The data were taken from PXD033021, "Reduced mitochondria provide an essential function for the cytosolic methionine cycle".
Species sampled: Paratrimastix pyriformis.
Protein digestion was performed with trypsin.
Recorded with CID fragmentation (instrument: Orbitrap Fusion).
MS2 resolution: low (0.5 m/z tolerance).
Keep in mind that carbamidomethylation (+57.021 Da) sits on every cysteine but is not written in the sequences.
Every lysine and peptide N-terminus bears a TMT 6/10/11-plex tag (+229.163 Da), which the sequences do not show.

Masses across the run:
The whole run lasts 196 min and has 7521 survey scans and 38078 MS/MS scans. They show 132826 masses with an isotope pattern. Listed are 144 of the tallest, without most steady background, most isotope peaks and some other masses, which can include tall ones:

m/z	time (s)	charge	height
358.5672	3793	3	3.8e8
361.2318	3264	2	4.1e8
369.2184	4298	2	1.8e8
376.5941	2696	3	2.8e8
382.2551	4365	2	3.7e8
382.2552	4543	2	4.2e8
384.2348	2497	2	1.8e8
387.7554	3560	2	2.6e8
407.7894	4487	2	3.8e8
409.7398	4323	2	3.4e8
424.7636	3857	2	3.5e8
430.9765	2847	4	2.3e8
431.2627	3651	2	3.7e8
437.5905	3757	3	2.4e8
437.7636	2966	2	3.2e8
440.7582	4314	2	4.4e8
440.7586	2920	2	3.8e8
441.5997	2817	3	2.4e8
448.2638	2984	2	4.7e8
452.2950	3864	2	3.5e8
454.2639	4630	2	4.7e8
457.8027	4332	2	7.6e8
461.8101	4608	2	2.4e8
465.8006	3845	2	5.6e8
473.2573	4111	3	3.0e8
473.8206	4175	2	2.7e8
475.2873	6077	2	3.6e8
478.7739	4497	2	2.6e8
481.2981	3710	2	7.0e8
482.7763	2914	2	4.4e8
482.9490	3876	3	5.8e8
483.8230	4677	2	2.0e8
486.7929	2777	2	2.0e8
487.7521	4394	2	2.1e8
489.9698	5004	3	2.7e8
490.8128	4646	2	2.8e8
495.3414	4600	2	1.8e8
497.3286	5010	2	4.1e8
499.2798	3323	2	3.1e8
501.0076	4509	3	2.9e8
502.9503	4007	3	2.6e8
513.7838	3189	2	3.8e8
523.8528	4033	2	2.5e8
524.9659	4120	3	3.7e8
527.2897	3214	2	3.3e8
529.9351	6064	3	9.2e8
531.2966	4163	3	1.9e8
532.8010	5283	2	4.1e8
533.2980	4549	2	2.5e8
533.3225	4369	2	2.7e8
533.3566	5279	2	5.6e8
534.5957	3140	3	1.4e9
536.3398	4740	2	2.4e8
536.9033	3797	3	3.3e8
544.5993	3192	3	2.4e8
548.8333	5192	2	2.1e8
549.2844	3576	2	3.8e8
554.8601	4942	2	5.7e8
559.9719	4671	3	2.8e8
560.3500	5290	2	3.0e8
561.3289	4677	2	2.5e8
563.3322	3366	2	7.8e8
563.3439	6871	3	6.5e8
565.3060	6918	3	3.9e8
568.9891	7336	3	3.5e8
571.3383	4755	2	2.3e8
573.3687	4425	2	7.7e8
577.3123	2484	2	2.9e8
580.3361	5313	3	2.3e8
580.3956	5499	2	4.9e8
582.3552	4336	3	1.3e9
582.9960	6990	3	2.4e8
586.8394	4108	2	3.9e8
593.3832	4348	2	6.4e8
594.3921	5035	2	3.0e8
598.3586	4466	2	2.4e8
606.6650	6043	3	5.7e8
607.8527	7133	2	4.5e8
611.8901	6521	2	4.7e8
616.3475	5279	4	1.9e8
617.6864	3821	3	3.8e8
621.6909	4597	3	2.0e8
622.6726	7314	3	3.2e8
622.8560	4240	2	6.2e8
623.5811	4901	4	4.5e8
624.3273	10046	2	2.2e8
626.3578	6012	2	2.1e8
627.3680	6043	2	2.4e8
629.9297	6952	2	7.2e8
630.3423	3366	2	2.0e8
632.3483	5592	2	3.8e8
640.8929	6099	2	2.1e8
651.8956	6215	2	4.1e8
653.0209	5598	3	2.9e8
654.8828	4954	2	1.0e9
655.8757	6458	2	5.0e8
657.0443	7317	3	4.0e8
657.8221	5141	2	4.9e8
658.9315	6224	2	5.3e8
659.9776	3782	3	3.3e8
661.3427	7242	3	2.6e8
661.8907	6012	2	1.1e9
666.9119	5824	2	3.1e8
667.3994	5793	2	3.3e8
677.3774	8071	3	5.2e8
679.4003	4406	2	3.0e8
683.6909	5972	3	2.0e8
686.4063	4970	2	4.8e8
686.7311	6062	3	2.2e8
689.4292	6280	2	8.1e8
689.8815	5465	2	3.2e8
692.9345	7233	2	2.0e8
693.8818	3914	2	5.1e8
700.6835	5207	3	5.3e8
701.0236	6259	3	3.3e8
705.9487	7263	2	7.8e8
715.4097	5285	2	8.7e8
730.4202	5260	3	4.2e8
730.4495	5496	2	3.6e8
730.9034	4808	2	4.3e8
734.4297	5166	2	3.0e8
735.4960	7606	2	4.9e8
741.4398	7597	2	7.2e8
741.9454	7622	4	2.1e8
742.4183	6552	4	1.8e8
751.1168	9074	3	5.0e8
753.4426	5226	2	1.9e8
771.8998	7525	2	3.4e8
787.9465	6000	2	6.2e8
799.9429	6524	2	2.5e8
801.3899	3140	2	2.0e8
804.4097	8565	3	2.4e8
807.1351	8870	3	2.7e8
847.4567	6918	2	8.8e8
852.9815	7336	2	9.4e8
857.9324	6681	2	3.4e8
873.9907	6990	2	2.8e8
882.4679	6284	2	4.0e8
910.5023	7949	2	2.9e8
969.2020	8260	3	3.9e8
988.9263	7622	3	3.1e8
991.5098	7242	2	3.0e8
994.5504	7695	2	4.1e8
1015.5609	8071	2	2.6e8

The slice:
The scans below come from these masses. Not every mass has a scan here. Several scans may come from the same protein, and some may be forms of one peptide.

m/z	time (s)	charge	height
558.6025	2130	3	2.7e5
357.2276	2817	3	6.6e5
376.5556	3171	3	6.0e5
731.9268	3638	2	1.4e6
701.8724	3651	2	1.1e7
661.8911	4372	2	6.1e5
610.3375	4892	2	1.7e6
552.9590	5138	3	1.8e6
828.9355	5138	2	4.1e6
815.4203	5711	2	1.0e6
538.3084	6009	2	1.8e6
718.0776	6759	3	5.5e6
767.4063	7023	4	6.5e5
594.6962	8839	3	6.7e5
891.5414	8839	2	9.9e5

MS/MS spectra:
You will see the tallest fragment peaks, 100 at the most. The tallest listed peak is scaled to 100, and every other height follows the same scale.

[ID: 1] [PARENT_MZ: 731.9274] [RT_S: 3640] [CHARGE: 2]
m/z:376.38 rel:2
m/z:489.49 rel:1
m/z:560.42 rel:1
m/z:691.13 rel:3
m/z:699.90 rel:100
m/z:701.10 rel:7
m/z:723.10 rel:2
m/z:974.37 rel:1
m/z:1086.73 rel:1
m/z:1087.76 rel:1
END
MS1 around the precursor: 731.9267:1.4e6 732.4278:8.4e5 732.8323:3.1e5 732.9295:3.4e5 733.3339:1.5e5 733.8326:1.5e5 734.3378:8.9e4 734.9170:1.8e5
Match: M(ox)GQQNVALK - 90%
Peak assignments: 376.38 [y1] | 489.49 [y2] | 560.42 [y3] | 1086.73 [y8] | 723.10 [precursor-18^2]

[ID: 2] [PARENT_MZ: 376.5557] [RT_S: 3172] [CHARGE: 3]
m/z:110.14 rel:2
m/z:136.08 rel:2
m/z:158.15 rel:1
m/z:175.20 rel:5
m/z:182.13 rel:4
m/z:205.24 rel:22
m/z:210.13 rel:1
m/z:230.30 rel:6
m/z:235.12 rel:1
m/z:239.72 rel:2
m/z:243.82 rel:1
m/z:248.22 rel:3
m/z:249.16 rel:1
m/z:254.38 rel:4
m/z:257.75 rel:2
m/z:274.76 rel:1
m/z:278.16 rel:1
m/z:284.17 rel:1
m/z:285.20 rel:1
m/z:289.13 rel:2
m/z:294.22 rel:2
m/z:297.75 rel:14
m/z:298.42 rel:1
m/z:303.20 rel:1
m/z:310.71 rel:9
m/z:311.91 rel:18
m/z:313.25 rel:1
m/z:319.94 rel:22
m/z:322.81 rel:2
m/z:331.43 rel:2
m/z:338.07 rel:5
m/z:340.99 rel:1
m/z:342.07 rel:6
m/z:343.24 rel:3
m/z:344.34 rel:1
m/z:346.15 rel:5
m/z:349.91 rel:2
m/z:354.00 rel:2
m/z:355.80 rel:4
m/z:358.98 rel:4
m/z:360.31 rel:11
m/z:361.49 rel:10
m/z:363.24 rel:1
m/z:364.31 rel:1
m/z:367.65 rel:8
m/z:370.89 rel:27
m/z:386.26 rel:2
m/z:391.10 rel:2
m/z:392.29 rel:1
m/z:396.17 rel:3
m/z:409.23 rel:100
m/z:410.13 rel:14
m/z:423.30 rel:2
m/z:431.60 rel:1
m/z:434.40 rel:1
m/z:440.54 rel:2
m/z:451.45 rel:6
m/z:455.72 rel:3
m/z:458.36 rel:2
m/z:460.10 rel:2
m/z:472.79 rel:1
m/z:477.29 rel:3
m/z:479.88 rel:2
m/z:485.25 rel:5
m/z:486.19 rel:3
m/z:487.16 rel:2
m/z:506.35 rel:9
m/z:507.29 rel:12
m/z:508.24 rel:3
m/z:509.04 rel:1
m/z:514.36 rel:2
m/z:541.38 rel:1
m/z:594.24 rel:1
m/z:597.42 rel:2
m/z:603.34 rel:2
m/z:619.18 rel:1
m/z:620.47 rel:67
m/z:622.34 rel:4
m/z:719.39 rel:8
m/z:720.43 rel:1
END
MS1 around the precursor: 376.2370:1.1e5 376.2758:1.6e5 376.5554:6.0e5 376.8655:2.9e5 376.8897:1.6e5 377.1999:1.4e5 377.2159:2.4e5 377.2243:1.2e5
Match: LYNVPHR - 99%
Peak assignments: 175.20 [y1] | 409.23 [y3] | 205.24 [y3^2] | 622.34 [y5] | 311.91 [y5^2] | 506.35 [b2] | 620.47 [b3] | 310.71 [b3^2] | 719.39 [b4] | 360.31 [b4^2] | 477.29 [b6^2] | 294.22 [y2-18] | 603.34 [b3-17] | 370.89 [precursor-18^3] | 110.14 [immonium H] | 136.08 [immonium Y] | 410.13 [y3 iso1] | 720.43 [b4 iso1]

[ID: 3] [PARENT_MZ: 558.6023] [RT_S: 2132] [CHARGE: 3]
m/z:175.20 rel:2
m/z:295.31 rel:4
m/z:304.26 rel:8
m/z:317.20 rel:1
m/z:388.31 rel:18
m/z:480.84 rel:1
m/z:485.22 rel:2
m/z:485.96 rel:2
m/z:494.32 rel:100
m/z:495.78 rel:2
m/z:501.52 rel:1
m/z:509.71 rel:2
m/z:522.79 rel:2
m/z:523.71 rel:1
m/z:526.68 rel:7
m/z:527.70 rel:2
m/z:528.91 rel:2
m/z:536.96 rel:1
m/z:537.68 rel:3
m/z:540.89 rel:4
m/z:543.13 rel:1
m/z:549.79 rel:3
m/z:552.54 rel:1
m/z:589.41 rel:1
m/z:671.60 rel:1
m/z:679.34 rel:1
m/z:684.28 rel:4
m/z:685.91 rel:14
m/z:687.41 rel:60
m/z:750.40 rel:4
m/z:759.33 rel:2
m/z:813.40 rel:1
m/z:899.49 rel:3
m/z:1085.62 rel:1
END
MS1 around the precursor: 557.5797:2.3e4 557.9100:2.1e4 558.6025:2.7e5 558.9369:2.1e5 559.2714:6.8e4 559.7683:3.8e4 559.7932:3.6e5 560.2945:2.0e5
Match: SPSADPDADREER - 99%
Peak assignments: 175.20 [y1] | 304.26 [y2] | 295.31 [y4^2] | 388.31 [y6^2] | 494.32 [y8^2] | 687.41 [b5] | 899.49 [b7] | 685.91 [b11^2] | 750.40 [b12^2]

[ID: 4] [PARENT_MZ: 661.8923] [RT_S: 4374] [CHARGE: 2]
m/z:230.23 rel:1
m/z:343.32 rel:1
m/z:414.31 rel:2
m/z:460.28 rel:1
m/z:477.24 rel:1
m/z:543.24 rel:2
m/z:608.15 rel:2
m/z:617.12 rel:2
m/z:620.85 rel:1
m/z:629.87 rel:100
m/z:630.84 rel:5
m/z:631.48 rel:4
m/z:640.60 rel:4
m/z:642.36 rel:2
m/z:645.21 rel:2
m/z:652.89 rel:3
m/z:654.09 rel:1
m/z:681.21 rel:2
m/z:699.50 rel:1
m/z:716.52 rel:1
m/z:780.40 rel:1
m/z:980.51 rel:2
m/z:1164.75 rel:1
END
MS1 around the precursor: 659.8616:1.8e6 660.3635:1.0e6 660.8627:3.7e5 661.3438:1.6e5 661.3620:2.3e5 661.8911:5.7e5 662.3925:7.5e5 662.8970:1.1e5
Match: LAEVGM(ox)TK - 90%
Peak assignments: 477.24 [y2] | 543.24 [b3] | 642.36 [b4] | 652.89 [precursor-18^2]

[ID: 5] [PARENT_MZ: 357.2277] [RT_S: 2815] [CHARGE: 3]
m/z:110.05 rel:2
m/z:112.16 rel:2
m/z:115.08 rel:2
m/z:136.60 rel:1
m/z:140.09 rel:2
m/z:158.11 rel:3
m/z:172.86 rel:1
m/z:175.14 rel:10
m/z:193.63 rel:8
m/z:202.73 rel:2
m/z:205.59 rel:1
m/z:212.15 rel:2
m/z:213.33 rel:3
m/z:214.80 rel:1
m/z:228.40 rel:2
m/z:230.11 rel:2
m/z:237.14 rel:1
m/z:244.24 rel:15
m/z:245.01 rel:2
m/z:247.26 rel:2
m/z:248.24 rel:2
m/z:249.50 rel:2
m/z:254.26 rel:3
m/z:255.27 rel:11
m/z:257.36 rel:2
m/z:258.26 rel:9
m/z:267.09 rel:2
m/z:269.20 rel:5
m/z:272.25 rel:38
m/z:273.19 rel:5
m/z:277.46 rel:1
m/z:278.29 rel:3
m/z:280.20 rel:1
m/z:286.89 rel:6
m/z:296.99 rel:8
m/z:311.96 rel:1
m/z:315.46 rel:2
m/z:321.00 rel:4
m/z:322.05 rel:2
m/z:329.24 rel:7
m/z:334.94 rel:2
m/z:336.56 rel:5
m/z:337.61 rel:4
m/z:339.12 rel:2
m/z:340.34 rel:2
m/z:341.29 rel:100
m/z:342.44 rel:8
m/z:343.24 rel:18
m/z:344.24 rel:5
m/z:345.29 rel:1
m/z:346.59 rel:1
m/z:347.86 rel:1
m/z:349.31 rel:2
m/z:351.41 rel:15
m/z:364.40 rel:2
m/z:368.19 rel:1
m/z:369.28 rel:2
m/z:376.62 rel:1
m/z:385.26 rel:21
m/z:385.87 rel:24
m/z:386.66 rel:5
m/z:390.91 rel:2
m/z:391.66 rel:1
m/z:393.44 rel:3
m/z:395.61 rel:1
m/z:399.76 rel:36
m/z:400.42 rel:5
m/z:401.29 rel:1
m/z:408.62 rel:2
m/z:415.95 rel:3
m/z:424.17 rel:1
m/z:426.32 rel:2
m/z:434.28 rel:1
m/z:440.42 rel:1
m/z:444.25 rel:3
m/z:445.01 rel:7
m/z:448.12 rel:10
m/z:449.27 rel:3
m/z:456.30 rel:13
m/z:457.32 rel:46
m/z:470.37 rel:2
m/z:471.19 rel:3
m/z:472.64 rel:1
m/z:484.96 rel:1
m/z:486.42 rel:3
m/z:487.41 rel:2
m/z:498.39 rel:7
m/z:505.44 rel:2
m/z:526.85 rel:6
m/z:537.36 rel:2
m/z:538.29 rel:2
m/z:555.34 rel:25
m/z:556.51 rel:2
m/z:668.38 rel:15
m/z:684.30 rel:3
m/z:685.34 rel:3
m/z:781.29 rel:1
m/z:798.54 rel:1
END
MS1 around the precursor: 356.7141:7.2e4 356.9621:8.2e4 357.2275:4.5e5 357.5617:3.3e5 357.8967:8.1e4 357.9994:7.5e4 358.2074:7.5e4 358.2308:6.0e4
Match: REGLIPR - 99%
Peak assignments: 175.14 [y1] | 272.25 [y2] | 385.26 [y3] | 498.39 [y4] | 555.34 [y5] | 278.29 [y5^2] | 258.26 [b2^2] | 399.76 [b5^2] | 448.12 [b6^2] | 158.11 [y1-17] | 668.38 [b4-17] | 351.41 [precursor-18^3] | 556.51 [y5 iso1]

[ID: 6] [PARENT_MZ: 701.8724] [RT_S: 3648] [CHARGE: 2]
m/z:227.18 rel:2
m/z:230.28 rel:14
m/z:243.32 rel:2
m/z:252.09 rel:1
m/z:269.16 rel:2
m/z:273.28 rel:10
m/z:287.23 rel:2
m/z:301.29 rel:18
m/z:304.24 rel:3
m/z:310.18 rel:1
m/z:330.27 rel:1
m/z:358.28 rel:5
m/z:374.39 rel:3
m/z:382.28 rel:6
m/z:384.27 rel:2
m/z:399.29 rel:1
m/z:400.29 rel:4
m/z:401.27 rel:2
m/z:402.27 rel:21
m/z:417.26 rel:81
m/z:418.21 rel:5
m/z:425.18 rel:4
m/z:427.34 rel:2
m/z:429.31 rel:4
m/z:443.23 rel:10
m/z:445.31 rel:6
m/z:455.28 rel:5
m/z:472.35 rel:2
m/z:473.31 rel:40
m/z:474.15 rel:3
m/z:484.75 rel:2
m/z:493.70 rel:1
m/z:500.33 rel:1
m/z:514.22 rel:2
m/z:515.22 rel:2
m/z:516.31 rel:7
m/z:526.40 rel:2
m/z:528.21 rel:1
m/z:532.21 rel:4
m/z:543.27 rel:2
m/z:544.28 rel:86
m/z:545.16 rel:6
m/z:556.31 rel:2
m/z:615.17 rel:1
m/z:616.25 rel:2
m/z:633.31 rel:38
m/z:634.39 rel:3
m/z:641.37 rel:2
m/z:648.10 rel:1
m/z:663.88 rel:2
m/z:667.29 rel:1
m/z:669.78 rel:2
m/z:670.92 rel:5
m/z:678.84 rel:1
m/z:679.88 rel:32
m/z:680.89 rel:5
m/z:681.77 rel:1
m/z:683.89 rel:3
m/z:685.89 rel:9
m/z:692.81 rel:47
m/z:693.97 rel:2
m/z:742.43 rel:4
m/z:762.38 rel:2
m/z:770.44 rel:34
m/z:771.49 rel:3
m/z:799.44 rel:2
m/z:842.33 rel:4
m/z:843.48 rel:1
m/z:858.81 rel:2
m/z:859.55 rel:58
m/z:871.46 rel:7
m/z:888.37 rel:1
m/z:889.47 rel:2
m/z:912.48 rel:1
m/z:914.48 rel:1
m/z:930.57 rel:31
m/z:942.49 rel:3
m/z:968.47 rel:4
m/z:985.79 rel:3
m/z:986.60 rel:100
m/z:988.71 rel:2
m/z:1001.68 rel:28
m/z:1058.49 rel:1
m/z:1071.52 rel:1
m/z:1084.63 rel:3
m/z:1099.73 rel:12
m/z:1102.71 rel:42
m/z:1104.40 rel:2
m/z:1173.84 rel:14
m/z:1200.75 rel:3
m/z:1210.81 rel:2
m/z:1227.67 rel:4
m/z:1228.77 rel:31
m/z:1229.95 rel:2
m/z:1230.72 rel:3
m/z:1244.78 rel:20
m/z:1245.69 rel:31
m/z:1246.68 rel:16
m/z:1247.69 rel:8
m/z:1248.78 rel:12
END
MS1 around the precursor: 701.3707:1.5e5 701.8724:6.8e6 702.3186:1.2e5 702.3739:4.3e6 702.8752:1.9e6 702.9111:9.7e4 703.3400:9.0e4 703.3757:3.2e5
Match: ATAAPETDLER - 99%
Peak assignments: 304.24 [y2] | 417.26 [y3] | 532.21 [y4] | 633.31 [y5] | 859.55 [y7] | 930.57 [y8] | 1001.68 [y9] | 1102.71 [y10] | 301.29 [b1] | 402.27 [b2] | 473.31 [b3] | 544.28 [b4] | 641.37 [b5] | 770.44 [b6] | 871.46 [b7] | 986.60 [b8] | 1099.73 [b9] | 1228.77 [b10] | 287.23 [y2-17] | 400.29 [y3-17] | 1084.63 [y10-18] | 384.27 [b2-18] | 455.28 [b3-18] | 968.47 [b8-18] | 273.28 [a1] | 374.39 [a2] | 445.31 [a3] | 516.31 [a4] | 1200.75 [a10] | 692.81 [precursor-18^2] | 418.21 [y3 iso1] | 474.15 [b3 iso1] | 545.16 [b4 iso1] | 634.39 [y5 iso1] | 771.49 [b6 iso1] | 1229.95 [b10 iso1]

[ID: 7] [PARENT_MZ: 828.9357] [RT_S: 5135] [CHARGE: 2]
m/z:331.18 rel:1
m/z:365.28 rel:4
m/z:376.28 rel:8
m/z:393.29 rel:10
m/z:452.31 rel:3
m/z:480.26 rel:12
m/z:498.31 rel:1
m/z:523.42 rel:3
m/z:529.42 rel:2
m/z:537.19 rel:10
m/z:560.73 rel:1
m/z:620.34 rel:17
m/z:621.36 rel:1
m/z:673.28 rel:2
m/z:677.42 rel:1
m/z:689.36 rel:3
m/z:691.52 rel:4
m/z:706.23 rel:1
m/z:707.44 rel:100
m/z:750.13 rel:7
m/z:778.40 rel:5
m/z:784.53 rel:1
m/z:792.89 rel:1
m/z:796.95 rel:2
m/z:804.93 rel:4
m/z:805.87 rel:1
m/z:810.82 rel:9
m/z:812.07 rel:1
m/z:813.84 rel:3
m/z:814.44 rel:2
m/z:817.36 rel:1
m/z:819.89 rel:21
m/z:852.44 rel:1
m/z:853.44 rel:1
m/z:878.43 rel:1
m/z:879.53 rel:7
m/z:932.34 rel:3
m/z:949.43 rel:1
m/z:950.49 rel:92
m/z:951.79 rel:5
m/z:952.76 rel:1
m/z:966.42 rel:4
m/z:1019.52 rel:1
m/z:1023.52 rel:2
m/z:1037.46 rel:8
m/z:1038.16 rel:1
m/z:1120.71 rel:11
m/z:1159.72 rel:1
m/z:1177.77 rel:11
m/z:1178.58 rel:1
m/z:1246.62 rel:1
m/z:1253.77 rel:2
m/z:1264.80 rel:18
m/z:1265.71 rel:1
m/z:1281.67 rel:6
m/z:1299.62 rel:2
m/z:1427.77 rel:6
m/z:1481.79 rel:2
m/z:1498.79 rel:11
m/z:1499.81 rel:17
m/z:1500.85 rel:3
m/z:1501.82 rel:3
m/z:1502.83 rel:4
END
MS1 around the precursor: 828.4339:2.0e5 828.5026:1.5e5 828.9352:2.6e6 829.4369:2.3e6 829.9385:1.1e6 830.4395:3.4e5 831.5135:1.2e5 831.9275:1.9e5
Match: YSGPGSGDSPFK - 99%
Peak assignments: 376.28 [y1] | 523.42 [y2] | 620.34 [y3] | 707.44 [y4] | 879.53 [y6] | 966.42 [y7] | 1023.52 [y8] | 1120.71 [y9] | 1177.77 [y10] | 1264.80 [y11] | 393.29 [b1] | 480.26 [b2] | 537.19 [b3] | 691.52 [b5] | 778.40 [b6] | 950.49 [b8] | 1037.46 [b9] | 1281.67 [b11] | 932.34 [b8-18] | 1019.52 [b9-18] | 365.28 [a1] | 452.31 [a2] | 819.89 [precursor-18^2] | 621.36 [y3 iso1] | 1178.58 [y10 iso1] | 1265.71 [y11 iso1]

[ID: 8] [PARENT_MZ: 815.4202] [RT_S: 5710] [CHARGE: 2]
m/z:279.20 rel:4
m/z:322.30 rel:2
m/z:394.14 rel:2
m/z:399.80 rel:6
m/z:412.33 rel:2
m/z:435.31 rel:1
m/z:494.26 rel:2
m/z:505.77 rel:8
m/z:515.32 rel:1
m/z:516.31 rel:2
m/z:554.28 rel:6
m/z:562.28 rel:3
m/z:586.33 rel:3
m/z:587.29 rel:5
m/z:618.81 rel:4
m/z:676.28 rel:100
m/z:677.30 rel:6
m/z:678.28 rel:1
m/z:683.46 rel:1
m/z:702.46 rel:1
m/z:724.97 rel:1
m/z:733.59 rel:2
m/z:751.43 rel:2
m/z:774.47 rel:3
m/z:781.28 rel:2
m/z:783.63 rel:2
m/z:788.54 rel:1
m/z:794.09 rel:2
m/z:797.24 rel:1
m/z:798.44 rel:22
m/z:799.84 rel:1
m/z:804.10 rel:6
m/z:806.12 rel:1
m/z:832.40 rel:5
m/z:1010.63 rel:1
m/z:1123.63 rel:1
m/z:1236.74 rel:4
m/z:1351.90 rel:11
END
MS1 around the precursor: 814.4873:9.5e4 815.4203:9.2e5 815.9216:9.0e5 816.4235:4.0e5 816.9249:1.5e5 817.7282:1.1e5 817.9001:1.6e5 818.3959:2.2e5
Match: ARPEDPDIIDPY - 99%
Peak assignments: 279.20 [y2] | 394.14 [y3] | 832.40 [y7] | 554.28 [b3] | 798.44 [b5] | 505.77 [b7^2] | 1123.63 [b8] | 562.28 [b8^2] | 1236.74 [b9] | 618.81 [b9^2] | 1351.90 [b10] | 676.28 [b10^2]

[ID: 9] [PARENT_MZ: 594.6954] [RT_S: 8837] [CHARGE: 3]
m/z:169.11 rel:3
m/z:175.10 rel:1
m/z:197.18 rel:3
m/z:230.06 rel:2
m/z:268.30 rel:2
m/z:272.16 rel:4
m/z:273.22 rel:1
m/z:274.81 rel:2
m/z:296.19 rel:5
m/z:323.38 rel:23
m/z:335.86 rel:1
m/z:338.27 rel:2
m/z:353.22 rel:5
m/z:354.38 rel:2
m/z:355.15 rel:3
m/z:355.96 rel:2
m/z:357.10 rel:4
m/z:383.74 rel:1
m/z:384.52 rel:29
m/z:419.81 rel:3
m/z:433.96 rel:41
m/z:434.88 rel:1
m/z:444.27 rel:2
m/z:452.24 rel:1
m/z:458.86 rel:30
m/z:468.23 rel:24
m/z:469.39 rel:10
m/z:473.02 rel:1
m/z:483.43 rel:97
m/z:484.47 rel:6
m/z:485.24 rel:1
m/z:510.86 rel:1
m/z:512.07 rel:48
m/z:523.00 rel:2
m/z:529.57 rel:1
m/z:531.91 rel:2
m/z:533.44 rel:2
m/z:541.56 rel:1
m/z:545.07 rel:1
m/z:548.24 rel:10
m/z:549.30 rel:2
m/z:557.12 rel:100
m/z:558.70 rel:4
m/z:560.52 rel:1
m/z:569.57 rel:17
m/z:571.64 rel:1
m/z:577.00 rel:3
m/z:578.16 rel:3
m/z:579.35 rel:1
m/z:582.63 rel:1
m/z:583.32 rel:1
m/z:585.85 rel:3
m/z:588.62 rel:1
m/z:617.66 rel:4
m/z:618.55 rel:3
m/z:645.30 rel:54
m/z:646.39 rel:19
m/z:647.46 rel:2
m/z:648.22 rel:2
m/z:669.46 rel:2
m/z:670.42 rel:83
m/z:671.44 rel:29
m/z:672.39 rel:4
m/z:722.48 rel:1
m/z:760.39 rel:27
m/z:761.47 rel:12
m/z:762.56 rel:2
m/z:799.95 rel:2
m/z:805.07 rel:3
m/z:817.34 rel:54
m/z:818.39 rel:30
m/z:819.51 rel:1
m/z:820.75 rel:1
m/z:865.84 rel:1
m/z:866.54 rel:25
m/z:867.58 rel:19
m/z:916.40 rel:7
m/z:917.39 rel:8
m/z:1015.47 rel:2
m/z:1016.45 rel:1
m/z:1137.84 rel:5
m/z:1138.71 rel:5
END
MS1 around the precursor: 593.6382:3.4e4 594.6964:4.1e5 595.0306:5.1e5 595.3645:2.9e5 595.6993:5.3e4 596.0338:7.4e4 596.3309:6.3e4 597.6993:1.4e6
Match: LTLIPVVGDPPLYR - 99%
Peak assignments: 548.24 [y4] | 645.30 [y5] | 323.38 [y5^2] | 760.39 [y6] | 817.34 [y7] | 916.40 [y8] | 458.86 [y8^2] | 557.12 [y10^2] | 444.27 [b2] | 670.42 [b4] | 866.54 [b6] | 433.96 [b6^2] | 483.43 [b7^2] | 512.07 [b8^2] | 569.57 [b9^2] | 549.30 [y4 iso1] | 646.39 [y5 iso1] | 671.44 [b4 iso1] | 761.47 [y6 iso1] | 818.39 [y7 iso1]

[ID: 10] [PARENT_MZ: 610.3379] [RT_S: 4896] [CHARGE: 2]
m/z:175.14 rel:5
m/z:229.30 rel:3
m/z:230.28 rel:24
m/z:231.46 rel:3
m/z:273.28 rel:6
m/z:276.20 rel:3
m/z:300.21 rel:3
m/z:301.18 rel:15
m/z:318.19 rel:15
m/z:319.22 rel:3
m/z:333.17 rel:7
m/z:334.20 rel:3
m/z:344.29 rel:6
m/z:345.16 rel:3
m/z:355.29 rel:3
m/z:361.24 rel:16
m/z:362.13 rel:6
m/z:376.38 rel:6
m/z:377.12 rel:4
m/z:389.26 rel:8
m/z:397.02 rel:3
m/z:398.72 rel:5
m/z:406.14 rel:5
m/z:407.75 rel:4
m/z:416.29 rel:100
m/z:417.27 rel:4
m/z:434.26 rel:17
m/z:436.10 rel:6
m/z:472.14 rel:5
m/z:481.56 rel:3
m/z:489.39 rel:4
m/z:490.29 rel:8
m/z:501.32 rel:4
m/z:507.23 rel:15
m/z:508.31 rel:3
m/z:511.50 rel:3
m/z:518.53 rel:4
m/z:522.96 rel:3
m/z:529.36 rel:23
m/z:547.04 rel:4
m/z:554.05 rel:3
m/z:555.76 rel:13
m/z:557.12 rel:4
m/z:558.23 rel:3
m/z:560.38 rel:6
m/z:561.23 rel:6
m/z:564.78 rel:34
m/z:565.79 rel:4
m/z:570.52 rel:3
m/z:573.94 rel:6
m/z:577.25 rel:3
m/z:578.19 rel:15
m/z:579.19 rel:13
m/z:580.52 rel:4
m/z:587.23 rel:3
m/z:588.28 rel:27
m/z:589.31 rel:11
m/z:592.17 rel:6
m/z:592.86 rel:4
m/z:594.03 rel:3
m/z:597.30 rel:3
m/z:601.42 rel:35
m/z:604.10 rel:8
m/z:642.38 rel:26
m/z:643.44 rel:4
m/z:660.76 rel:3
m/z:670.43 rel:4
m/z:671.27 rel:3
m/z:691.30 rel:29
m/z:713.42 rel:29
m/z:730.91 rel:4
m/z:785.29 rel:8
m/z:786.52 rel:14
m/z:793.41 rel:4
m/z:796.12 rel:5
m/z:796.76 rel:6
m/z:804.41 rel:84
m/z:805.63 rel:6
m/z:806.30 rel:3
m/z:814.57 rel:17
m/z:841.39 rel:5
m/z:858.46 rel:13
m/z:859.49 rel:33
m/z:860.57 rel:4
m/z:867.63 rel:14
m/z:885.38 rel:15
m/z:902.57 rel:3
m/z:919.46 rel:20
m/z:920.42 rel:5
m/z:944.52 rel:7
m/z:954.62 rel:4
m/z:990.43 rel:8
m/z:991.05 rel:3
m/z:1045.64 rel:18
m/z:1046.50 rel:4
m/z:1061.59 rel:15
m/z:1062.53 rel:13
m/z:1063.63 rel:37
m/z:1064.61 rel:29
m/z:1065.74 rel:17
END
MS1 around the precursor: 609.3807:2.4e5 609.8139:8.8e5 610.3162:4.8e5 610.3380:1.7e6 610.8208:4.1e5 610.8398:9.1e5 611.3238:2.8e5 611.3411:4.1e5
Match: ADILATACR - 99%
Peak assignments: 175.14 [y1] | 406.14 [y3] | 507.23 [y4] | 578.19 [y5] | 691.30 [y6] | 804.41 [y7] | 919.46 [y8] | 301.18 [b1] | 416.29 [b2] | 529.36 [b3] | 642.38 [b4] | 713.42 [b5] | 814.57 [b6] | 885.38 [b7] | 1045.64 [b8] | 318.19 [y2-17] | 273.28 [a1] | 501.32 [a3] | 601.42 [precursor-18^2] | 417.27 [b2 iso1] | 508.31 [y4 iso1] | 643.44 [b4 iso1] | 920.42 [y8 iso1] | 1046.50 [b8 iso1]

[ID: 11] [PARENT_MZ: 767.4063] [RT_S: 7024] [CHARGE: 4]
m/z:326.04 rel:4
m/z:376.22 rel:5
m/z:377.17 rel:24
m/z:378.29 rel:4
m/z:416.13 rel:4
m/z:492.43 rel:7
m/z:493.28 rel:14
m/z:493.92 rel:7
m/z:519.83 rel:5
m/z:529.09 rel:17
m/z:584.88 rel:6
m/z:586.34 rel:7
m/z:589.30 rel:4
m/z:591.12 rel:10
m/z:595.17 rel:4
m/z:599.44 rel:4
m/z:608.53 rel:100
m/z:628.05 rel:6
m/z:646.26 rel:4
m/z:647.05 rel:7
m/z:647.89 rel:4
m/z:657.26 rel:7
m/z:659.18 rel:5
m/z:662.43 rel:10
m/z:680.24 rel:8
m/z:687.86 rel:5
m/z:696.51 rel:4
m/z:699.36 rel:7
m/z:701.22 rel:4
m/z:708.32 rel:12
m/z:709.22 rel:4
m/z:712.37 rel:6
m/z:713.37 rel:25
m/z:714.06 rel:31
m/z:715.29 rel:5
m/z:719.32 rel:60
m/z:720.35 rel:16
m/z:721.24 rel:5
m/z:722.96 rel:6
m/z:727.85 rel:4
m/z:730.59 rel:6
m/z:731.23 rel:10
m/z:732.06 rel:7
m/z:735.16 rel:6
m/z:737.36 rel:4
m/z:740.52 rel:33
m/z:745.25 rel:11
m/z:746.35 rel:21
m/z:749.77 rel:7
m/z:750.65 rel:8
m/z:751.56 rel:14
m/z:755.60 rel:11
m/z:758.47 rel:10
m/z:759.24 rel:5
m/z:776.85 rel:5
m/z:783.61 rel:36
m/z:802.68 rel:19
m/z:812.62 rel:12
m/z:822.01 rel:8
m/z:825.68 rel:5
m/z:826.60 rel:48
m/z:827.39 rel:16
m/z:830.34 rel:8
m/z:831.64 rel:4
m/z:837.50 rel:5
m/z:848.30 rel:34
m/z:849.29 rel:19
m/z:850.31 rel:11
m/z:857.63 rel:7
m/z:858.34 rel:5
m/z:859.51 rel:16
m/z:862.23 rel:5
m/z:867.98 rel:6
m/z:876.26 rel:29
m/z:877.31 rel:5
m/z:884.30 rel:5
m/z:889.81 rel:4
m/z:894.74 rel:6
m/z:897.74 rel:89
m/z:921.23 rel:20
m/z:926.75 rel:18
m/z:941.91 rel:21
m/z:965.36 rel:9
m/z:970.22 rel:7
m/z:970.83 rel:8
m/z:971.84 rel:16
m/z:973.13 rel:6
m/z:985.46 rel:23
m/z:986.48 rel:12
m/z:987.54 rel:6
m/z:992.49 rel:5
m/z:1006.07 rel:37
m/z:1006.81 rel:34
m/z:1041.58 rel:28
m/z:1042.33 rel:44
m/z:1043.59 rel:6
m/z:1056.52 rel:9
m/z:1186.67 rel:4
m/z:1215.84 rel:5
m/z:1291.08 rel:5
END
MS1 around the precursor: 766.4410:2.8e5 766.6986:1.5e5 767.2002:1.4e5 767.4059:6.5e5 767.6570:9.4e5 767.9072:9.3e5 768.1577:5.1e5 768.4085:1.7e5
Match: DAISELKPLPEVMEAHEGAVDAMR - 99%
Peak assignments: 377.17 [y3] | 591.12 [y5] | 662.43 [y6] | 719.32 [y7] | 848.30 [y8] | 985.46 [y9] | 493.28 [y9^2] | 1056.52 [y10] | 708.32 [y13^2] | 926.75 [y17^2] | 416.13 [b2] | 745.25 [b5] | 1215.84 [b7] | 608.53 [b7^2] | 713.37 [b9^2] | 826.60 [b11^2] | 876.26 [b12^2] | 941.91 [b13^2] | 1006.07 [b14^2] | 1041.58 [b15^2] | 740.52 [b16^3] | 783.61 [b17^3] | 802.68 [b18^3] | 897.74 [b21^3] | 921.23 [b22^3] | 830.34 [y8-18] | 378.29 [y3 iso1] | 720.35 [y7 iso1] | 849.29 [y8 iso1] | 986.48 [y9 iso1]

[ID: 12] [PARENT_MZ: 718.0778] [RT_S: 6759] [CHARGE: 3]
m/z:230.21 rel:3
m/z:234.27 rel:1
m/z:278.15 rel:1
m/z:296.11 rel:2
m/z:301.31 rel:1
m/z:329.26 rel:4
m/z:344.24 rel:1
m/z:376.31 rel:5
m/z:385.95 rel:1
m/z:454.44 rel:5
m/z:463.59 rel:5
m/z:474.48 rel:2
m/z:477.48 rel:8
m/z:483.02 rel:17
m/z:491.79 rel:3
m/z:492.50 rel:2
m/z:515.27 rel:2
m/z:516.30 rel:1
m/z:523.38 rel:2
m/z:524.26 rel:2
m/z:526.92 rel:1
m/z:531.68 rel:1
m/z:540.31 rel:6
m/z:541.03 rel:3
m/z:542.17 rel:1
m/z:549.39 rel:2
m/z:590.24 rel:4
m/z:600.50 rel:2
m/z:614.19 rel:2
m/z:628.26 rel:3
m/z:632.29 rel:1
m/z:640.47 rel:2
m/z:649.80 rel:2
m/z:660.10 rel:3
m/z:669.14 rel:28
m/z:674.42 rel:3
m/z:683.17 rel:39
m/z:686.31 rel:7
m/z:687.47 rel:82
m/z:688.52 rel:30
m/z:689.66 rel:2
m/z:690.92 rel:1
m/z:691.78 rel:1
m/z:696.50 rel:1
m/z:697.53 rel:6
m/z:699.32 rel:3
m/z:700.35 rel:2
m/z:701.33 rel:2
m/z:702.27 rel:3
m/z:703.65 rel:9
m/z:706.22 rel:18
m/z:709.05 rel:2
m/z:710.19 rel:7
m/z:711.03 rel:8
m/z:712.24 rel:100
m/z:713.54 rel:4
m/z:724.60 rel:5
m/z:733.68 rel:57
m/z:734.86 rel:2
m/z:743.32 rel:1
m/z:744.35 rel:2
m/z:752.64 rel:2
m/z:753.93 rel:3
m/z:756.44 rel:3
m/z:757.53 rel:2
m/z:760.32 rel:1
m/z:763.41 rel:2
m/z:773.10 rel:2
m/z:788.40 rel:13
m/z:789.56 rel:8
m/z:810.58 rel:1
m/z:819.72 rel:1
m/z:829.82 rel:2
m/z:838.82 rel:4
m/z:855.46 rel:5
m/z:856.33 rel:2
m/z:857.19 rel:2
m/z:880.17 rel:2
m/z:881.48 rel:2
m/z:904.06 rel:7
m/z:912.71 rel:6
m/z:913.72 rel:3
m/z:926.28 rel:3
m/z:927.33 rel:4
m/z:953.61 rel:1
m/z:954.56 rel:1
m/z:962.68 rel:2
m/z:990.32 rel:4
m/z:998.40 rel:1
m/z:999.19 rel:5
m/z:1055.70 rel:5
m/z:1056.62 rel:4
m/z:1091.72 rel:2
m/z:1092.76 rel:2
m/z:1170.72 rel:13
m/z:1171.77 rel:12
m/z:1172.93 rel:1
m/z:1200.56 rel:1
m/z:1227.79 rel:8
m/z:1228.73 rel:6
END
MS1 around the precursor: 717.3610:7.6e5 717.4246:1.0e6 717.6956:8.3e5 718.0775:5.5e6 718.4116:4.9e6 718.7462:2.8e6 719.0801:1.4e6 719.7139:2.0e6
Match: VWLAGVAEDGHTPLTK - 99%
Peak assignments: 376.31 [y1] | 477.48 [y2] | 687.47 [y4] | 788.40 [y5] | 549.39 [y8^2] | 912.71 [y15^2] | 329.26 [b1] | 515.27 [b2] | 756.44 [b5] | 855.46 [b6] | 1055.70 [b8] | 1170.72 [b9] | 1227.79 [b10] | 683.17 [b11^2] | 733.68 [b12^2] | 483.02 [y7-18^2] | 712.24 [precursor-18^3] | 688.52 [y4 iso1] | 757.53 [b5 iso1] | 789.56 [y5 iso1] | 856.33 [b6 iso1] | 1056.62 [b8 iso1] | 1171.77 [b9 iso1] | 1228.73 [b10 iso1]

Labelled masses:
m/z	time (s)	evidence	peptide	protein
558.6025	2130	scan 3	SPSADPDADREER	Protein kinase domain-containing protein (A0ABQ8UAX5)
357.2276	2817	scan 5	REGLIPR	a variant or close relative of Protein kinase domain-containing protein (A0ABQ8UAX5)
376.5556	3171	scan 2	LYNVPHR	Uncharacterized protein (A0ABQ8URN8)
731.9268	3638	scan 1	M(ox)GQQNVALK	Protein kinase domain-containing protein (A0ABQ8UAX5)
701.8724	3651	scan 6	ATAAPETDLER	Protein kinase domain-containing protein (A0ABQ8UAX5)
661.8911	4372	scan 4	LAEVGM(ox)TK	Uncharacterized protein (A0ABQ8UYQ8)
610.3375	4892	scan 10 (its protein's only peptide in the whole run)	ADILATACR	Calponin-homology (CH) domain-containing protein (A0ABQ8UPT1) (rests on one peptide)
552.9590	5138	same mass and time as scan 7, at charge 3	YSGPGSGDSPFK	Protein kinase domain-containing protein (A0ABQ8UAX5)
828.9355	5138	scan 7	YSGPGSGDSPFK	Protein kinase domain-containing protein (A0ABQ8UAX5)
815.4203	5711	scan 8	ARPEDPDIIDPY	Protein kinase domain-containing protein (A0ABQ8UAX5)
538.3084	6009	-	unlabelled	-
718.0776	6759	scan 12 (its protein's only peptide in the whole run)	VWLAGVAEDGHTPLTK	Autophagy-related protein 3 (A0ABQ8UB48) (rests on one peptide)
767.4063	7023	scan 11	DAISELKPLPEVMEAHEGAVDAMR	Uncharacterized protein (A0ABQ8URN8)
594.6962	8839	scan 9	LTLIPVVGDPPLYR	Protein kinase domain-containing protein (A0ABQ8UAX5)
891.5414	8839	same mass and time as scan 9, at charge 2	LTLIPVVGDPPLYR	Protein kinase domain-containing protein (A0ABQ8UAX5)

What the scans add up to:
- Scans 1, 3, 5, 6, 7, 8 and 9: 7 peptides of Protein kinase domain-containing protein (PAPYR_9050, A0ABQ8UAX5) or of its close relatives.
- Scans 2 and 11: 2 peptides of Uncharacterized protein (PAPYR_3739, A0ABQ8URN8). These scans cover residues 952-975 and 987-993 of its 1055 residues.